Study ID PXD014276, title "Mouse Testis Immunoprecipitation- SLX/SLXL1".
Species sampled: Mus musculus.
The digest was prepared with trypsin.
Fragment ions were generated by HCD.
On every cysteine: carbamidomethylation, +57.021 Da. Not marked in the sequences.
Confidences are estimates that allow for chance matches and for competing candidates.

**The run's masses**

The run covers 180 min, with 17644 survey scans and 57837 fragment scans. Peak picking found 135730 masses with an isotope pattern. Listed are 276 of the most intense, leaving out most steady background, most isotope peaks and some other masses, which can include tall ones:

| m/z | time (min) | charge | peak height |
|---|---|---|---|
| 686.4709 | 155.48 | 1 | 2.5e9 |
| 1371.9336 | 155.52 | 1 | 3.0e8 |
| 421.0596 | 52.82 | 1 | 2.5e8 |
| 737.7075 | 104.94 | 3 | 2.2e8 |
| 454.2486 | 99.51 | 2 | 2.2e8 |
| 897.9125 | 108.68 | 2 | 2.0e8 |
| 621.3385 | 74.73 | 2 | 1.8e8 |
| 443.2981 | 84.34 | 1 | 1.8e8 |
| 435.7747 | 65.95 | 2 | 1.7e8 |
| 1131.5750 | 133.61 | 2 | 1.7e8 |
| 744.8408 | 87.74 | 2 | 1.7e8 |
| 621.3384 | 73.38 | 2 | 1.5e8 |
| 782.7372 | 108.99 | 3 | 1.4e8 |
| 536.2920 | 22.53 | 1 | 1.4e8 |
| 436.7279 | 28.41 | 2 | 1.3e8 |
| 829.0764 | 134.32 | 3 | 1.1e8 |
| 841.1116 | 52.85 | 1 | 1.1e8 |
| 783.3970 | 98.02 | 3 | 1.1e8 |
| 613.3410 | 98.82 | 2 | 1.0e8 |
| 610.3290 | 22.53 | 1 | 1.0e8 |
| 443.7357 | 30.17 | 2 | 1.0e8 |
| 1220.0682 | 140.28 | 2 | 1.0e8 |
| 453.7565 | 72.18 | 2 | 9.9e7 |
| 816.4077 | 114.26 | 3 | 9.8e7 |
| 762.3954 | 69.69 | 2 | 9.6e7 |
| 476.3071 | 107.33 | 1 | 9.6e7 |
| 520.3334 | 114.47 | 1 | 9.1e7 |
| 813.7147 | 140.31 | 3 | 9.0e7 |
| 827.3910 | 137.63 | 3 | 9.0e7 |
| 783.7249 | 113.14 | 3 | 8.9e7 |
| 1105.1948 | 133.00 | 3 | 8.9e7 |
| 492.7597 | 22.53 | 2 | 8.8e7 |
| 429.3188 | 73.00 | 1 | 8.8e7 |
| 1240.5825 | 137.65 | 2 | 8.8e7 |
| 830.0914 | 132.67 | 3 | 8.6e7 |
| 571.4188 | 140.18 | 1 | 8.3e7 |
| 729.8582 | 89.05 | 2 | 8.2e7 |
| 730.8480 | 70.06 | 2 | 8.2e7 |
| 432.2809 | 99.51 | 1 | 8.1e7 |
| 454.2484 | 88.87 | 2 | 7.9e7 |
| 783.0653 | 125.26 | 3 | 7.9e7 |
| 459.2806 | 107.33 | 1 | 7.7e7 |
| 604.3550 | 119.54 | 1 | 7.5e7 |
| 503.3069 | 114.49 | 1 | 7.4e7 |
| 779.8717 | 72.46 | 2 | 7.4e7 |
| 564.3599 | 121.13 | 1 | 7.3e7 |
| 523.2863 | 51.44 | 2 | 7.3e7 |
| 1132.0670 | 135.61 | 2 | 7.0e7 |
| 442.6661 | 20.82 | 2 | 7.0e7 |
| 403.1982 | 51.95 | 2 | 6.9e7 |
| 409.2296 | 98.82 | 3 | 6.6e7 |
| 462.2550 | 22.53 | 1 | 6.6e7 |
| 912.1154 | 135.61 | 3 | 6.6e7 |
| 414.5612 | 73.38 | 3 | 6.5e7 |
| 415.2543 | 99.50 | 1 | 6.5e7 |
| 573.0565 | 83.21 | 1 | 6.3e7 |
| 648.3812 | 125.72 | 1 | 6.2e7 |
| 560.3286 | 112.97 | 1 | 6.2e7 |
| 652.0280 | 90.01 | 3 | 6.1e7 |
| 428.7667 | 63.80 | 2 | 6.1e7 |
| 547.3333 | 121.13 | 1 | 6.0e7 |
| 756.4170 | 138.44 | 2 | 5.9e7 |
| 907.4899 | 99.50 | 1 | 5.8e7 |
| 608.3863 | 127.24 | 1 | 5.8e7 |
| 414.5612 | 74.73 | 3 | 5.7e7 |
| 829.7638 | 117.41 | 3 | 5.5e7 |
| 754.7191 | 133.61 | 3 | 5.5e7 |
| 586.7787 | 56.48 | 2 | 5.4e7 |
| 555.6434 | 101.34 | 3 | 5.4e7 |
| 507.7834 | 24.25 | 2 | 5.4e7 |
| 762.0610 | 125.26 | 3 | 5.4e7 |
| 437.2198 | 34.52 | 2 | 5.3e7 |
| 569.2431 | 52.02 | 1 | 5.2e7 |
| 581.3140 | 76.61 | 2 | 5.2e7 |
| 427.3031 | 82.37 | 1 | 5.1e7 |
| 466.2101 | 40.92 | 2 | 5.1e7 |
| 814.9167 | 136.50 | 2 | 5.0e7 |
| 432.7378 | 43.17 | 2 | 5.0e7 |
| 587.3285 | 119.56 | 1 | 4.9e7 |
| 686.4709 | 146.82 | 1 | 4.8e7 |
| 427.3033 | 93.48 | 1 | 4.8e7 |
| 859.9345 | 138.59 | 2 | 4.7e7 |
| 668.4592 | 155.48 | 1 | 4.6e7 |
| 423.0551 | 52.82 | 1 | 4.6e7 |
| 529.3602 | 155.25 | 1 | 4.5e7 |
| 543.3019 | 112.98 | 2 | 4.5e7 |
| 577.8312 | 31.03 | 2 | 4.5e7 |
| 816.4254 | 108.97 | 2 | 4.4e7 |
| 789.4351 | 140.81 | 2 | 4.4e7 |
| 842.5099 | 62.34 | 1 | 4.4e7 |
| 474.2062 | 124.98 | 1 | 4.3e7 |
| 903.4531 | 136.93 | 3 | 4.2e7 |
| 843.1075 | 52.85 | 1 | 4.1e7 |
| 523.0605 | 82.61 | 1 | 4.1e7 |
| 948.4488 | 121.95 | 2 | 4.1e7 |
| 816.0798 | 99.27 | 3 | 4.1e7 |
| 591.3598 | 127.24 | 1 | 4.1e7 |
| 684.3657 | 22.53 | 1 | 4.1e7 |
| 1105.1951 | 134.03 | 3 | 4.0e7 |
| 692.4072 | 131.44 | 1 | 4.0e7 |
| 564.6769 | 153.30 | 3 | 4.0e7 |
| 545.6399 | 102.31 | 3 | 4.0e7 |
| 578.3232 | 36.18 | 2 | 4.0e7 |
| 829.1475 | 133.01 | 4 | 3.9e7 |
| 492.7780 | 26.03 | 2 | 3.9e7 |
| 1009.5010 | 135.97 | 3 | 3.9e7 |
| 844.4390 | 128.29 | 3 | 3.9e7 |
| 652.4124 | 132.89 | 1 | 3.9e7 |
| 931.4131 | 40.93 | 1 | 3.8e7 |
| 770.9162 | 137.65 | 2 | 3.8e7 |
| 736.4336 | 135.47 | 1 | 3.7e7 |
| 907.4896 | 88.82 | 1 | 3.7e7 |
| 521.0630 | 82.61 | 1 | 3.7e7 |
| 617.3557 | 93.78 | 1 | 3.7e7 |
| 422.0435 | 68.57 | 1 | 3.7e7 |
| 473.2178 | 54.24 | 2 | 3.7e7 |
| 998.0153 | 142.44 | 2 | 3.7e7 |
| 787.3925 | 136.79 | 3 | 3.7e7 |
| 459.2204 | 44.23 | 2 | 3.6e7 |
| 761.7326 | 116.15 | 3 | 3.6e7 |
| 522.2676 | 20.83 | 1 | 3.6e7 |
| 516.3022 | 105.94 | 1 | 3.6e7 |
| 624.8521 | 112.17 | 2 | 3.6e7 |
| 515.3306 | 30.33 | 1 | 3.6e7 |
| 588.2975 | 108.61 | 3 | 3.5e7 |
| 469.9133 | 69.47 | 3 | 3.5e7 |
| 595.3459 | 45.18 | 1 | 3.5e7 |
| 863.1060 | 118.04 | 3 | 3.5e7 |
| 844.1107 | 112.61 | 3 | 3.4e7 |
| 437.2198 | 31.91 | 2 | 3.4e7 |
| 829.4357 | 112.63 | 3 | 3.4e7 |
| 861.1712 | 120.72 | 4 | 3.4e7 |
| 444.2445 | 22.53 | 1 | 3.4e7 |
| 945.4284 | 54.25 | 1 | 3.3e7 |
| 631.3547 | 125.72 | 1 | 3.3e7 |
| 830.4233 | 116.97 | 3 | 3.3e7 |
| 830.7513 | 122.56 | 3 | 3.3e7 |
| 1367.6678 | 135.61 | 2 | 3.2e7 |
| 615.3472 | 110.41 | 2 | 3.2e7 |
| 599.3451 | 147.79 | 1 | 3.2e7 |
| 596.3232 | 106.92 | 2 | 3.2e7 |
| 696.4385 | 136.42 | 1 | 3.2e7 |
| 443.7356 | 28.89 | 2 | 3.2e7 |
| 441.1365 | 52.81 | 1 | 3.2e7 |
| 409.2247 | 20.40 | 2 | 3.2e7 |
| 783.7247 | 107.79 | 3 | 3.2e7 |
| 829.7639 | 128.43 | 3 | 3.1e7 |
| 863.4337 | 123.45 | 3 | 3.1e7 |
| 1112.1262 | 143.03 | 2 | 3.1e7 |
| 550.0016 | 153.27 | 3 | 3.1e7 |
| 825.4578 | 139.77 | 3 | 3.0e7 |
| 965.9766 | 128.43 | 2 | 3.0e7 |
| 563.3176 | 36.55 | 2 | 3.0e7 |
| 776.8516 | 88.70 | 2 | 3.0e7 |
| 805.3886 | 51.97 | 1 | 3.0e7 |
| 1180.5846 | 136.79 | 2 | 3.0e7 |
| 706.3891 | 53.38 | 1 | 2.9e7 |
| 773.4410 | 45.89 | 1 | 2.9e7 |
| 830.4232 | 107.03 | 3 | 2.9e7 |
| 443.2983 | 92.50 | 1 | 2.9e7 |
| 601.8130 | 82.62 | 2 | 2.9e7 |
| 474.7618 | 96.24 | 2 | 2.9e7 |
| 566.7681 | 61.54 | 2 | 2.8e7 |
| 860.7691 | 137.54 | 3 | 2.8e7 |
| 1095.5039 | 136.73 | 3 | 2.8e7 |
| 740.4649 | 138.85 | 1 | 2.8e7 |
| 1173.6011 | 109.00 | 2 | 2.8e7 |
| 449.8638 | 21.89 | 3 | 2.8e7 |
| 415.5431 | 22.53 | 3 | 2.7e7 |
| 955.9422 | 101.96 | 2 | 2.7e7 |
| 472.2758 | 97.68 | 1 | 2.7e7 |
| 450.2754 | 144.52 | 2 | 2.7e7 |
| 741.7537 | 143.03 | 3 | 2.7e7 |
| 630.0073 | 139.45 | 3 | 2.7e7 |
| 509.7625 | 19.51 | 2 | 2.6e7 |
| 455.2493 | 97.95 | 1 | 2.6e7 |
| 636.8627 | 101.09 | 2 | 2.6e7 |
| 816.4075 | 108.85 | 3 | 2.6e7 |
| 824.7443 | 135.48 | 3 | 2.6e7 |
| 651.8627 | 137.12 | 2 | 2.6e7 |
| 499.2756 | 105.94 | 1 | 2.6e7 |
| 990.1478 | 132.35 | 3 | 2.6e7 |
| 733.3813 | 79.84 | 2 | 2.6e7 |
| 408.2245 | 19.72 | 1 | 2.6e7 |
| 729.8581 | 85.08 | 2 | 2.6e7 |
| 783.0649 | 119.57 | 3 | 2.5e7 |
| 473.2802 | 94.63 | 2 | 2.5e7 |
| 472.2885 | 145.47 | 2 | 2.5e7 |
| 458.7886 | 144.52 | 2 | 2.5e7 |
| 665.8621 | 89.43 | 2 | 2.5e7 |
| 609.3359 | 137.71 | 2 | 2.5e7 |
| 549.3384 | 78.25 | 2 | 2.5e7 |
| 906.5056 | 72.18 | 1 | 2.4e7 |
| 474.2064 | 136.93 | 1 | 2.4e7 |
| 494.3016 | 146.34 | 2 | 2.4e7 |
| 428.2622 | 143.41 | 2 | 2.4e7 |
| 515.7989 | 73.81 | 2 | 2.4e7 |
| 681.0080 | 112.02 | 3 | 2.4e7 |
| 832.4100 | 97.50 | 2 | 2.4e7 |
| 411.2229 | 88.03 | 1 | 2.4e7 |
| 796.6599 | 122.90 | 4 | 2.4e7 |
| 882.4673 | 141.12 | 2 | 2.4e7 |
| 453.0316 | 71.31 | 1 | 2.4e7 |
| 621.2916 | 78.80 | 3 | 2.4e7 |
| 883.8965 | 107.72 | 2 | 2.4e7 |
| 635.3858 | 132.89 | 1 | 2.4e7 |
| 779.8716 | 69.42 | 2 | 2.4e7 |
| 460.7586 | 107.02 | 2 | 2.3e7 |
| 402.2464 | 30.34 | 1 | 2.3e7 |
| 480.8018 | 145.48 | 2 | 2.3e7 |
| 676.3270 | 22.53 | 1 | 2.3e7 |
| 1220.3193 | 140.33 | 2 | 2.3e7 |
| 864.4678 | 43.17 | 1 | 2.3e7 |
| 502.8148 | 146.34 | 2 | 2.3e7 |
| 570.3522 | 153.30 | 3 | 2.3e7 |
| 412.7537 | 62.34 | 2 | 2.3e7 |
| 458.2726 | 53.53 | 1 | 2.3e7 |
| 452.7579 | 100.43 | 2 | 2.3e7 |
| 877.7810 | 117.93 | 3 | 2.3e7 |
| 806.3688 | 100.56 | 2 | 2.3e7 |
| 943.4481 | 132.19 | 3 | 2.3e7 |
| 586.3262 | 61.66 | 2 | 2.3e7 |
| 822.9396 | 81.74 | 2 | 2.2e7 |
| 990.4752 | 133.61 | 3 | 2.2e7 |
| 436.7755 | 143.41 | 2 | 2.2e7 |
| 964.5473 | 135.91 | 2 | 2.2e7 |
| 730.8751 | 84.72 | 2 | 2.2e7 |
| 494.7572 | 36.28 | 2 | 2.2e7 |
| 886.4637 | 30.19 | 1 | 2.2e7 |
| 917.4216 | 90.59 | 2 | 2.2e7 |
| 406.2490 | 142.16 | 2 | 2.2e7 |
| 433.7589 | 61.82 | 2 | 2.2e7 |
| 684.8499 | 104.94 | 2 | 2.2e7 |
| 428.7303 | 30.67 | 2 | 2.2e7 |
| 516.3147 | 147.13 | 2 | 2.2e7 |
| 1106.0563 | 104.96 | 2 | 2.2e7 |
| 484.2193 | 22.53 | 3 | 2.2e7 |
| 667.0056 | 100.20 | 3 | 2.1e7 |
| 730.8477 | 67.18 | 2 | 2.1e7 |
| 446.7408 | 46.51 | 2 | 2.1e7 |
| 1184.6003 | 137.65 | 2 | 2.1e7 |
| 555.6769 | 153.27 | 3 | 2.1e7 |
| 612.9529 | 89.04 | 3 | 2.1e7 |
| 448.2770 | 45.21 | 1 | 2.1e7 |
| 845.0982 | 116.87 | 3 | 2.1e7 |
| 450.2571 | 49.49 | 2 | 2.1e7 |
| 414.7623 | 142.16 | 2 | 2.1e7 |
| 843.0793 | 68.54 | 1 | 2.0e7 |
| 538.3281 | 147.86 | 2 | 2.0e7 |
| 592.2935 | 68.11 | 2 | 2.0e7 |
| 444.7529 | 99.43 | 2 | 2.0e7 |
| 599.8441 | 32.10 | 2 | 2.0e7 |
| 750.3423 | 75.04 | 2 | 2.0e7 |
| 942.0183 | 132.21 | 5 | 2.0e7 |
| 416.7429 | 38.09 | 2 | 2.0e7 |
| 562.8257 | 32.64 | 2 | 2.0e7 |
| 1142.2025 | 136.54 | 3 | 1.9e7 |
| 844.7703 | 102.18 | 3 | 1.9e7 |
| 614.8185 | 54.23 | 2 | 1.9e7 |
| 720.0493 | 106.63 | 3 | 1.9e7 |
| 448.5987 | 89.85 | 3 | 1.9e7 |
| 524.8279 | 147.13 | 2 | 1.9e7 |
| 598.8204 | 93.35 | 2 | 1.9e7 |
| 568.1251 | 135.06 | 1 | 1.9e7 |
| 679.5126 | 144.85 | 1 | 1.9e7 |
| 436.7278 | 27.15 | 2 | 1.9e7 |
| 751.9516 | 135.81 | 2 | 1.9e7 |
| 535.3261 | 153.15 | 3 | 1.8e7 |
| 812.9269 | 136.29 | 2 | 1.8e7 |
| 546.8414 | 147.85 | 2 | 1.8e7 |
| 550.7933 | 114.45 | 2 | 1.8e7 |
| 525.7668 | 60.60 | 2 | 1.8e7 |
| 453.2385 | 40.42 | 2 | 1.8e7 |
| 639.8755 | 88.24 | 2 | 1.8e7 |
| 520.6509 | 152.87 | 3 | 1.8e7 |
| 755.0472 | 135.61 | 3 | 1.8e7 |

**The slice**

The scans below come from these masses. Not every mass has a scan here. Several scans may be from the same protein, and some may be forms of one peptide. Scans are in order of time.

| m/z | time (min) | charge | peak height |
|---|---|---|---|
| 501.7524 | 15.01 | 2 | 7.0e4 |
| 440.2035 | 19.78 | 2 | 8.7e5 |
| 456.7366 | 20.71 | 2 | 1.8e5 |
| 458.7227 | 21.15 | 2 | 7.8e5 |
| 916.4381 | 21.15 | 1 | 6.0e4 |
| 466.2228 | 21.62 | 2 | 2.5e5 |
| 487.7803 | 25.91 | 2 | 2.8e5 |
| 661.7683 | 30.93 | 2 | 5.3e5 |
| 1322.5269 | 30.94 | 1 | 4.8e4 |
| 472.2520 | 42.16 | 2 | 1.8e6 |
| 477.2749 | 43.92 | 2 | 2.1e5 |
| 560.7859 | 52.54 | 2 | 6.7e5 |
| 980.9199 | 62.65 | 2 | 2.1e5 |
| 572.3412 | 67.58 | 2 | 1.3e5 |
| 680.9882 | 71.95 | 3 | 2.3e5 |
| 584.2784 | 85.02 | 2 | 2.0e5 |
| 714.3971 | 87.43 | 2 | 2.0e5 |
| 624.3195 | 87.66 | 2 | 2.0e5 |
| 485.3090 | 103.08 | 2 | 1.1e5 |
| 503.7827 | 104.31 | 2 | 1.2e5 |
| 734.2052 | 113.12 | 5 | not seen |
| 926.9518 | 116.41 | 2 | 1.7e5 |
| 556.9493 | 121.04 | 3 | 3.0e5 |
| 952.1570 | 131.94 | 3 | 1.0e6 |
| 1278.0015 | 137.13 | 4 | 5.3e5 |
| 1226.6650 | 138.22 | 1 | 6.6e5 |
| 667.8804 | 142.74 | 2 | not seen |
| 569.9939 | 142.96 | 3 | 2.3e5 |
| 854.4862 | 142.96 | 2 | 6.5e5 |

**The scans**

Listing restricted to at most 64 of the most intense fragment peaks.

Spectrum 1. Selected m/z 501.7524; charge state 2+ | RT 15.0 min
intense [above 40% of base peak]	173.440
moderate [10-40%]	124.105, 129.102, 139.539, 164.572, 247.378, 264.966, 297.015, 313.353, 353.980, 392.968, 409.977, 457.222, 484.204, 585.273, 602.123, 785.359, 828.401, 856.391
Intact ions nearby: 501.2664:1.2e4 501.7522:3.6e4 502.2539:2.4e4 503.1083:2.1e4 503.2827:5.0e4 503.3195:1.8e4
Ions assigned:
b4: 457.22
b5 +Q: 585.27
b7 +EA: 785.36
b8 +A: 856.39
y1-H2O: 129.10
y8-H2O: 828.40
Call: RGNEQEAAK, probability 95%
Protein: Thyroid hormone receptor-associated protein 3 (Thrap3, Q569Z6)

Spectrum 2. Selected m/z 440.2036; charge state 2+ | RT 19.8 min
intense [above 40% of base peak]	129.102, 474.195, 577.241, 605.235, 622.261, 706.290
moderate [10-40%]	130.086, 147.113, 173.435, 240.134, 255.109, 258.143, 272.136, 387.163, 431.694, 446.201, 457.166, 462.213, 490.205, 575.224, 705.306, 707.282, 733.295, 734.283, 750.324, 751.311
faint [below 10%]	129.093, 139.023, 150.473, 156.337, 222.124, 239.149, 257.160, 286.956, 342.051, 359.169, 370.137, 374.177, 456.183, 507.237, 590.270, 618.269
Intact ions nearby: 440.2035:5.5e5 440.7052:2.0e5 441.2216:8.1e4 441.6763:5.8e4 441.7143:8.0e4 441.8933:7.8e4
Ions assigned:
y1 +K: 147.11
b2 +DR: 272.14
b3 +D: 387.16
b4 +S: 474.20
b5 +M: 605.24
b6 +Q: 733.30
y1-H2O: 129.10
y1-NH3: 130.09
y2-H2O: 257.16
y2-NH3: 258.14
y6-NH3^2+: 374.18
b2-NH3: 255.11
b3-NH3: 370.14
b4-H2O: 456.18
b4-NH3: 457.17
a3: 359.17
a4: 446.20
a5: 577.24
precursor-NH3^2+: 431.69
Call: DRDSMQK, probability 98%
Protein: Complement C1q subcomponent subunit B (C1qb, P14106)

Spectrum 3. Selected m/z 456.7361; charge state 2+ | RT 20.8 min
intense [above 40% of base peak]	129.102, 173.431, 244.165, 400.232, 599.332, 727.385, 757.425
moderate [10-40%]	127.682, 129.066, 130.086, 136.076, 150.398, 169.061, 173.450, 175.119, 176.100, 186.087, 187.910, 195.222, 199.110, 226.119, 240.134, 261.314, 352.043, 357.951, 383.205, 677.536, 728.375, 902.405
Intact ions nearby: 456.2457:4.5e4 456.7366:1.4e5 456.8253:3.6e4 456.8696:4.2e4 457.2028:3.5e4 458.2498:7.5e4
Ions assigned:
y1 +R: 175.12
y3 +PQ: 400.23
y5 +AQ: 599.33
y6 +Q: 727.39
b2 +GQ: 186.09
y3-NH3: 383.21
b2-NH3: 169.06
Call: GQQAQPQR, probability 95%
Protein: Pleckstrin homology domain-containing family A member 7 (Plekha7, Q3UIL6)

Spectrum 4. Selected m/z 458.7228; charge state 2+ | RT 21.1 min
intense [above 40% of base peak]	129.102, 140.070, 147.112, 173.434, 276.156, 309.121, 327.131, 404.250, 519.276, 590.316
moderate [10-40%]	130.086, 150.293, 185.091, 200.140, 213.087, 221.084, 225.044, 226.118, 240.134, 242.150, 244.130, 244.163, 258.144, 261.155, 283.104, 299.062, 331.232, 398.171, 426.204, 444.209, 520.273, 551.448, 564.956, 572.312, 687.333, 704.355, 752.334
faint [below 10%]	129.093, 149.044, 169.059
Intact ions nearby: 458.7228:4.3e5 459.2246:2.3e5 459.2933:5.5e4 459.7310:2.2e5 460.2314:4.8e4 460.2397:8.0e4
Ions assigned:
y1 +K: 147.11
y2 +E: 276.16
y3 +K: 404.25
y4 +D: 519.28
y5 +A: 590.32
y6 +N: 704.36
b2 +[Gln->pyro-Glu]-QT: 213.09
b3 +N: 327.13
b4 +A: 398.17
y1-H2O: 129.10
y1-NH3: 130.09
y2-H2O: 258.14
y5-H2O: 572.31
y6-NH3: 687.33
b3-H2O: 309.12
b7-H2O: 752.33
a2: 185.09
DK internal: 244.13
ADKE internal: 444.21
Call: [Gln->pyro-Glu]-QTNADKEK, probability 99%
Protein: Thyroid hormone receptor-associated protein 3 (Thrap3, Q569Z6)

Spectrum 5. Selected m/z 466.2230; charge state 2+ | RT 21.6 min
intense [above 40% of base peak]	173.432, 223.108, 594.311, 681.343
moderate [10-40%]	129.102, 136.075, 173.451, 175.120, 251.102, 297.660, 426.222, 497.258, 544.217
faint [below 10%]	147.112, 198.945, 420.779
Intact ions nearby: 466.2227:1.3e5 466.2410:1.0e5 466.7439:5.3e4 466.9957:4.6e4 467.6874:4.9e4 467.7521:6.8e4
Ions assigned:
y1 +R: 175.12
y3 +HN: 426.22
y4 +A: 497.26
y5 +P: 594.31
y5^2+: 297.66
y6 +S: 681.34
b2 +SY: 251.10
a2: 223.11
immonium Y: 136.08
Call: SYSPAHNR, probability 99%
Protein: Thyroid hormone receptor-associated protein 3 (Thrap3, Q569Z6)

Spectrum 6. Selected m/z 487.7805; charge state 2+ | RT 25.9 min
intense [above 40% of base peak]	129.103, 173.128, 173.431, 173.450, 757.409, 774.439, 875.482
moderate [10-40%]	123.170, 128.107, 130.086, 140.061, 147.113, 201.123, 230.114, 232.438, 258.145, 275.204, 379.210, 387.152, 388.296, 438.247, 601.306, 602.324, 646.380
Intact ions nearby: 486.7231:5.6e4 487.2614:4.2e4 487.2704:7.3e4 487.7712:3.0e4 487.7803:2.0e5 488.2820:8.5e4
Ions assigned:
y1 +K: 147.11
y2 +K: 275.20
y3 +I: 388.30
y5 +EE: 646.38
y6 +Q: 774.44
y7 +T: 875.48
y7^2+: 438.25
b2 +VT: 201.12
y1-H2O: 129.10
y1-NH3: 130.09
y6-NH3: 757.41
y6-NH3^2+: 379.21
a2: 173.13
TQ internal: 230.11
QEE internal: 387.15
Call: VTQEEIKK, probability 99%
Protein: Histone deacetylase complex subunit SAP18 (Sap18, O55128)

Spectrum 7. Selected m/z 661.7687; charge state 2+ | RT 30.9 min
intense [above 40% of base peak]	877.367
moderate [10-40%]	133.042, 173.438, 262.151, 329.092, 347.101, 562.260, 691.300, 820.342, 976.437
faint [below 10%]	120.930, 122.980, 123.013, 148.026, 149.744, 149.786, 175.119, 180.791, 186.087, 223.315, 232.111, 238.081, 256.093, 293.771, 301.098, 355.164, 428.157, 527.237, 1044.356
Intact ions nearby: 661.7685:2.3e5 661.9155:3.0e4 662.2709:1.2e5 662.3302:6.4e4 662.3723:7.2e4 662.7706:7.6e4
Ions assigned:
y1 +R: 175.12
y2 +S: 262.15
y5 +GQD: 562.26
y6 +E: 691.30
y7 +E: 820.34
y8 +G: 877.37
y9 +V: 976.44
b3 +EGC: 347.10
b3-H2O: 329.09
b4-H2O: 428.16
b10-NH3: 1044.36
GQ internal: 186.09
immonium C(cam): 133.04
Call: EGCVGEEGQDSR, probability 99%
Protein: Ciliary microtubule inner protein 4 (Cimip4, Q9D9J2)

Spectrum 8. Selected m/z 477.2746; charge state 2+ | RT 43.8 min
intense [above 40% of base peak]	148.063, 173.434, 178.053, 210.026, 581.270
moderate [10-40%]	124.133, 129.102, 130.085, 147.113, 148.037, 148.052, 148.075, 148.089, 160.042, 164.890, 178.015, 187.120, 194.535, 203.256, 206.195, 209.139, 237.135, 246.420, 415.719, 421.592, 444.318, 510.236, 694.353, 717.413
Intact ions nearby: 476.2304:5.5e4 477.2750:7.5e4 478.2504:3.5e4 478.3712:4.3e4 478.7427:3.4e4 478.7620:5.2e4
Ions assigned:
y1 +K: 147.11
y4 +ALI: 444.32
y7 +DSA: 717.41
b2 +HV: 237.14
b5 +DSA: 510.24
b6 +A: 581.27
b7 +L: 694.35
y1-H2O: 129.10
y1-NH3: 130.09
a2: 209.14
Call: HVDSAALIK, probability 99%
Protein: Profilin-4 (Pfn4, Q9D6I3)

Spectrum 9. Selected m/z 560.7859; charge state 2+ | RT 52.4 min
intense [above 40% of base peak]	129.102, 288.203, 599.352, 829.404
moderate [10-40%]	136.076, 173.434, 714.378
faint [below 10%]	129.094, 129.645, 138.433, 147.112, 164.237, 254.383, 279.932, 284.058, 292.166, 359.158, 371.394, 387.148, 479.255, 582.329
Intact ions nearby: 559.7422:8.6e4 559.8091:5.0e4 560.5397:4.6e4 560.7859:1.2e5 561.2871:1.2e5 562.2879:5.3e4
Ions assigned:
y2 +LR: 288.20
y5 +PVD: 599.35
y6 +D: 714.38
y7 +D: 829.40
y8^2+ +K: 479.26
b2 +YK: 292.17
y5-NH3: 582.33
KDD internal: 359.16
immonium Y: 136.08
Call: YKDDPVDLR, probability 99%
Protein: Thyroid hormone receptor-associated protein 3 (Thrap3, Q569Z6)

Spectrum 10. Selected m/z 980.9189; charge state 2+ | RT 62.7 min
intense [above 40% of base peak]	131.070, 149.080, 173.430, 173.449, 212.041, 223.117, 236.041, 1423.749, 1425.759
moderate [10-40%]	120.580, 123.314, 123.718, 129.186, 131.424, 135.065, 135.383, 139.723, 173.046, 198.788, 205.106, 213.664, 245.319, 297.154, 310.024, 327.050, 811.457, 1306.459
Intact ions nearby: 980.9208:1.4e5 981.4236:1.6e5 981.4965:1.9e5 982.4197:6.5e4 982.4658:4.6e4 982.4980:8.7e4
Ions assigned: none
Call: not identified

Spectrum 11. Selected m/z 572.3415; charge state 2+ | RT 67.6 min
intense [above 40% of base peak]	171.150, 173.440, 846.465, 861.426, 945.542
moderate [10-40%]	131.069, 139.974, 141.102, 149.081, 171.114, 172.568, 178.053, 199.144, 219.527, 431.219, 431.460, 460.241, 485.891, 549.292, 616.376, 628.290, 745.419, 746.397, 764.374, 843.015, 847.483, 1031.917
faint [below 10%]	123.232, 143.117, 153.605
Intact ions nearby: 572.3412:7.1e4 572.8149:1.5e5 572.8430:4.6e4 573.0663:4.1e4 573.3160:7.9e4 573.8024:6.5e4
Ions assigned:
y5: 616.38
y6 +E: 745.42
y7 +T: 846.47
y8 +V: 945.54
b2 +VV: 199.14
a2: 171.15
Call: VVVTETQVIR, probability 90%
Protein: Gamma-tubulin complex component 5 (Tubgcp5, Q8BKN5)

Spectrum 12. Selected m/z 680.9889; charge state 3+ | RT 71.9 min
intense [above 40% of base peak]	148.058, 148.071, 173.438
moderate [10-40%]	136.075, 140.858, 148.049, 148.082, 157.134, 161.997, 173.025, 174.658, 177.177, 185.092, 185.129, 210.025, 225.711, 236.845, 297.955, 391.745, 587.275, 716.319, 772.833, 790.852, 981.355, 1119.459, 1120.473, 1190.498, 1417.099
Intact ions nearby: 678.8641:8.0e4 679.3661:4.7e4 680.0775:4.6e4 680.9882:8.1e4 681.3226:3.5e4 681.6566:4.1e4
Ions assigned:
y5: 587.28
y6 +E: 716.32
y10: 1119.46
y11 +A: 1190.50
y15^2+: 790.85
b2 +AL: 185.13
a2: 157.13
immonium Y: 136.08
y10 M+1: 1120.47
Call: ALIYSTTTAGSQMEHSGMR, probability 90%
Protein: Pleckstrin homology domain-containing family A member 7 (Plekha7, Q3UIL6)

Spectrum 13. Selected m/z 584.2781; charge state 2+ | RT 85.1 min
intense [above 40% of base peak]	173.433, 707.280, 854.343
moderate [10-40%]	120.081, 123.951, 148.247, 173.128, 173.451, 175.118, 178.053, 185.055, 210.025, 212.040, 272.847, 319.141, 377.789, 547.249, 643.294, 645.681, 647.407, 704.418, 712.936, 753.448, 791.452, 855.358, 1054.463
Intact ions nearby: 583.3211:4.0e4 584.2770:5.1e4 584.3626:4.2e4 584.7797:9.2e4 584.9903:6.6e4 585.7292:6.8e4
Ions assigned:
y1 +R: 175.12
y4 +EQD: 547.25
y5 +C: 707.28
y6 +F: 854.34
y8 +SI: 1054.46
a2: 173.13
immonium F: 120.08
Call: LSIFCEQDR, probability 99%
Protein: Pleckstrin homology domain-containing family A member 7 (Plekha7, Q3UIL6)

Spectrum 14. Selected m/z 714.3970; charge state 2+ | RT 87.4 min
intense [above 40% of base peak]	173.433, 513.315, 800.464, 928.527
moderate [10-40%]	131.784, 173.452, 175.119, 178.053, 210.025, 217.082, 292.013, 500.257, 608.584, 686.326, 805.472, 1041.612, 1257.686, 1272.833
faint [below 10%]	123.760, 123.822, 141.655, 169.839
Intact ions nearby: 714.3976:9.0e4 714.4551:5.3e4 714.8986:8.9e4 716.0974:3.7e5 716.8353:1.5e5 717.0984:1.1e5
Ions assigned:
y1 +R: 175.12
y4 +PLQ: 513.32
y7 +SSL: 800.46
y8 +Q: 928.53
y9 +L: 1041.61
y11 +SE: 1257.69
Call: VASELQSSLPLQR, probability 99%
Protein: Heat shock factor 2-binding protein (Hsf2bp, Q9D4G2)

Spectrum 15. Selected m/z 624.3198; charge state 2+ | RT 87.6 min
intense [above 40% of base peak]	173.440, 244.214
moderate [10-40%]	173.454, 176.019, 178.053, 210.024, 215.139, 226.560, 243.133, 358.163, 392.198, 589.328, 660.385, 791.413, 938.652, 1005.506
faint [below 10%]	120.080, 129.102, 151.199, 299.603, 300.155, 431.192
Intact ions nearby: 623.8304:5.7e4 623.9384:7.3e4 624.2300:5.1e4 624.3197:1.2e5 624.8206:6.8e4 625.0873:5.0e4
Ions assigned:
y6: 589.33
y8 +MA: 791.41
y10 +DV: 1005.51
b2 +IE: 243.13
b3 +D: 358.16
y1-H2O: 129.10
a2: 215.14
Call: IEDVMAGLSANK, probability 90%
Protein: Pleckstrin homology domain-containing family A member 7 (Plekha7, Q3UIL6)

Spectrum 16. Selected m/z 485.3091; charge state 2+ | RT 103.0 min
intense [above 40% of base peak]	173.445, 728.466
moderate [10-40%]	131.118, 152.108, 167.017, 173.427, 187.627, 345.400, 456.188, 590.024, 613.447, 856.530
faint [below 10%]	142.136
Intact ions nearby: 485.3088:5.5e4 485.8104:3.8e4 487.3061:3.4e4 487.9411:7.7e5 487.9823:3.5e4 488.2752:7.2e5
Ions assigned:
y5: 613.45
y6 +D: 728.47
y7 +Q: 856.53
Call: LQDVLLLR, probability 90%
Protein: BEN domain-containing protein 5 (Bend5, Q8C6D4)

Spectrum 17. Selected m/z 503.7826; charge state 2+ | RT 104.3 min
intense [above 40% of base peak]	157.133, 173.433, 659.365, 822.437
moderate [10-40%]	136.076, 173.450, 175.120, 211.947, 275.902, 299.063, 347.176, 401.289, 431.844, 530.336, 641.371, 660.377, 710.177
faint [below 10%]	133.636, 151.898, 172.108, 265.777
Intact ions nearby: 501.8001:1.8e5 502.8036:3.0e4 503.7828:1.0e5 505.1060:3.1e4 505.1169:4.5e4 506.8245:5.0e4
Ions assigned:
y1 +R: 175.12
y3 +LL: 401.29
y4 +E: 530.34
y5 +E: 659.37
y6 +Y: 822.44
y5-H2O: 641.37
a2: 157.13
immonium Y: 136.08
Call: ALYEELLR, probability 99%
Protein: BEN domain-containing protein 5 (Bend5, Q8C6D4)

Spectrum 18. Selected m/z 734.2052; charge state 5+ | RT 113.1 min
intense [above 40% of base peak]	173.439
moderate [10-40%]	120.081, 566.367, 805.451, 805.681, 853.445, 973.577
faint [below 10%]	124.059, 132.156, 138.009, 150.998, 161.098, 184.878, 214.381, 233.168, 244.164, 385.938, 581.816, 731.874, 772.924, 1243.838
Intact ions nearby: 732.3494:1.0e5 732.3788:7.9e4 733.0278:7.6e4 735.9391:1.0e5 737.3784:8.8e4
Ions assigned:
y2 +PK: 244.16
y5 +PPK: 566.37
y8 +FIF: 973.58
b15^2+: 772.92
immonium F: 120.08
Call: IEPRIPKPSTPPGSSCPPGNILGGPSVFIFPPKPK as its M+1 isotope, probability 60%
Protein: Ig gamma-3 chain C region (P03987), if the peptide is right

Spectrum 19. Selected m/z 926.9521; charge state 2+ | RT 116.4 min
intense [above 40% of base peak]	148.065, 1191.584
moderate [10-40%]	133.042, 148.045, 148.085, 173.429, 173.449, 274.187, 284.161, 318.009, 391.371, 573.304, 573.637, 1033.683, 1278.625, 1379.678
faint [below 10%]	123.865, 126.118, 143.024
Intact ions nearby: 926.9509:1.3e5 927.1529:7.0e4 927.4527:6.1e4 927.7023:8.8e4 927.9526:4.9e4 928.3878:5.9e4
Ions assigned:
y2 +VR: 274.19
y5 +PSD: 573.30
y11: 1191.58
y12 +S: 1278.63
y13 +T: 1379.68
immonium C(cam): 133.04
Call: TLCVTSPGFSVMPSDVR, probability 90%
Protein: Profilin-4 (Pfn4, Q9D6I3)

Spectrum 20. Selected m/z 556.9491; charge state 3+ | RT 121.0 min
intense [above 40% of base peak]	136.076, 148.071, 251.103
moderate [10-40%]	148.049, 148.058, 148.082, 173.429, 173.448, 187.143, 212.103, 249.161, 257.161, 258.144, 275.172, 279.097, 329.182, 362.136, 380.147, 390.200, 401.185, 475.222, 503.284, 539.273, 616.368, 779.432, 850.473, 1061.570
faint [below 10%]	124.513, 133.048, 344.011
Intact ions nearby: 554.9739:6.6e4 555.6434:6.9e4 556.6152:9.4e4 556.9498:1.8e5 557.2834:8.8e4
Ions assigned: none
Call: unknown

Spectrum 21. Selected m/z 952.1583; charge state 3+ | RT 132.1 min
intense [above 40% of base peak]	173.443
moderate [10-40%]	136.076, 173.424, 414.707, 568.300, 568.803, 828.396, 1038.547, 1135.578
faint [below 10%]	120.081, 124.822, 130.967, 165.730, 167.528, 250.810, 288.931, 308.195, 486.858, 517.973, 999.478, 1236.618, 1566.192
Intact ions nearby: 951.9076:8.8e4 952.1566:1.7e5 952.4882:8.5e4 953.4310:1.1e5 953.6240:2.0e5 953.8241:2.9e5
Ions assigned:
y7: 828.40
y7^2+: 414.71
y9 +PL: 1038.55
y10 +P: 1135.58
y10^2+: 568.30
y11 +T: 1236.62
PPL internal: 308.20
immonium Y: 136.08
y10^2+ M+1: 568.80
Call: LSQSPLGSSLGQGYLETPPLPPTPTCR as its M+1 isotope, probability 60%
Protein: Ciliary microtubule inner protein 4 (Cimip4, Q9D9J2), if the peptide is right

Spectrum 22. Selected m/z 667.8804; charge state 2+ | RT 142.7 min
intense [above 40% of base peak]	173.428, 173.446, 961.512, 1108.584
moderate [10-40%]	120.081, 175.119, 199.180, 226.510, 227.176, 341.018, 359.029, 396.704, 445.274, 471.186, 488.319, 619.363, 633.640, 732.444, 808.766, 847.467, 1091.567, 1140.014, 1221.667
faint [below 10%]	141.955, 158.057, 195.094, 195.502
Ions assigned:
y1 +R: 175.12
y4 +SIL: 488.32
y5 +M: 619.36
y6 +I: 732.44
y7 +D: 847.47
y8 +N: 961.51
y9 +F: 1108.58
y10 +L: 1221.67
b2 +IL: 227.18
a2: 199.18
immonium F: 120.08
Call: ILFNDIMSILR, probability 99%
Protein: Clathrin heavy chain linker domain-containing protein 1 (Clhc1, Q5M6W3)

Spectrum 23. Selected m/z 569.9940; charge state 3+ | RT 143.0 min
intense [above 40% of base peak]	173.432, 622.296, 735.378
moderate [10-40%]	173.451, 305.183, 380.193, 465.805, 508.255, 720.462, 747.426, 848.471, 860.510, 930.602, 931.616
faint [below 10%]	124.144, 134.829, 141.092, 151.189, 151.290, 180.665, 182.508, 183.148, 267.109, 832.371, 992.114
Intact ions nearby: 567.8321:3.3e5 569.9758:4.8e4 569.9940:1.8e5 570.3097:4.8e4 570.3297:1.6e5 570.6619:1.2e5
Ions assigned:
y3 +GTK: 305.18
y7: 747.43
y8 +L: 860.51
b2 +[Acetyl]-SH: 267.11
b3 +L: 380.19
b4 +Q: 508.26
b5 +N: 622.30
b6 +L: 735.38
b7 +L: 848.47
Call: [Acetyl]-SHLQNLLLDTLLGTK, probability 99%
Protein: Profilin-4 (Pfn4, Q9D6I3)

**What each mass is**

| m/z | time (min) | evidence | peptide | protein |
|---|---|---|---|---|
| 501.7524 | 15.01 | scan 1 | RGNEQEAAK | Thrap3 |
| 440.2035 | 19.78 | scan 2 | DRDSMQK | C1qb |
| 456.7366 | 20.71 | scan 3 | GQQAQPQR | Plekha7 |
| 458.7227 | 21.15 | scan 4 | [Gln->pyro-Glu]-QTNADKEK | Thrap3 |
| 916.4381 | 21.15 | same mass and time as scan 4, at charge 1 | [Gln->pyro-Glu]-QTNADKEK | Thrap3 |
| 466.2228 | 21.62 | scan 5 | SYSPAHNR | Thrap3 |
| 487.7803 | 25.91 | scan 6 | VTQEEIKK | Sap18 |
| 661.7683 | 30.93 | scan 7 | EGCVGEEGQDSR | Cimip4 |
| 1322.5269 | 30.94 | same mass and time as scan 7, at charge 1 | EGCVGEEGQDSR | Cimip4 |
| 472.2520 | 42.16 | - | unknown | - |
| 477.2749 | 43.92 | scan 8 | HVDSAALIK | Pfn4 |
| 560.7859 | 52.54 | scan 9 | YKDDPVDLR | Thrap3 |
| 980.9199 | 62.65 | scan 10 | unknown | - |
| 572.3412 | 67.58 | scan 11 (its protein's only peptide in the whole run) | VVVTETQVIR | Tubgcp5 (rests on one peptide) |
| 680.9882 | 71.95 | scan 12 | ALIYSTTTAGSQMEHSGMR | Plekha7 |
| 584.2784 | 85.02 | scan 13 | LSIFCEQDR | Plekha7 |
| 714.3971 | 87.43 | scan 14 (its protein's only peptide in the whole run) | VASELQSSLPLQR | Hsf2bp (rests on one peptide) |
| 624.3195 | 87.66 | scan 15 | IEDVMAGLSANK | Plekha7 |
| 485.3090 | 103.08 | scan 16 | LQDVLLLR | Bend5 |
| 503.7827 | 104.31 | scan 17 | ALYEELLR | Bend5 |
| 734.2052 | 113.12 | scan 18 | IEPRIPKPSTPPGSSCPPGNILGGPSVFIFPPKPK as its M+1 isotope (uncertain) | Ig gamma-3 chain C region (P03987), if the peptide is right |
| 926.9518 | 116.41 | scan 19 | TLCVTSPGFSVMPSDVR | Pfn4 |
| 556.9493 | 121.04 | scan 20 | unknown | - |
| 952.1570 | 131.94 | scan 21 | LSQSPLGSSLGQGYLETPPLPPTPTCR as its M+1 isotope (uncertain) | Cimip4, if the peptide is right |
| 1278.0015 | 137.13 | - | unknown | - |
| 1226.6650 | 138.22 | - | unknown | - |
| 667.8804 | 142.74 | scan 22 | ILFNDIMSILR | Clhc1 |
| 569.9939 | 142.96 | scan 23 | [Acetyl]-SHLQNLLLDTLLGTK | Pfn4 |
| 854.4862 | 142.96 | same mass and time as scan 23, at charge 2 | [Acetyl]-SHLQNLLLDTLLGTK | Pfn4 |

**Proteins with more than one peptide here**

- Scans 1, 4, 5 and 9: 4 peptides of Thyroid hormone receptor-associated protein 3 (Thrap3, Q569Z6). These scans cover residues 53-60, 364-371, 657-665 and 707-715 of its 951 residues.
- Scans 3, 12, 13 and 15: 4 peptides of Pleckstrin homology domain-containing family A member 7 (Plekha7, Q3UIL6). These scans cover residues 239-257, 382-389, 692-700 and 812-823 of its 1118 residues.
- Scans 8, 19 and 23: 3 peptides of Profilin-4 (Pfn4, Q9D6I3). These scans cover residues 2-25 and 30-46 of its 129 residues.
- Scans 16 and 17: 2 peptides of BEN domain-containing protein 5 (Bend5, Q8C6D4). These scans cover residues 181-188 and 238-245 of its 421 residues.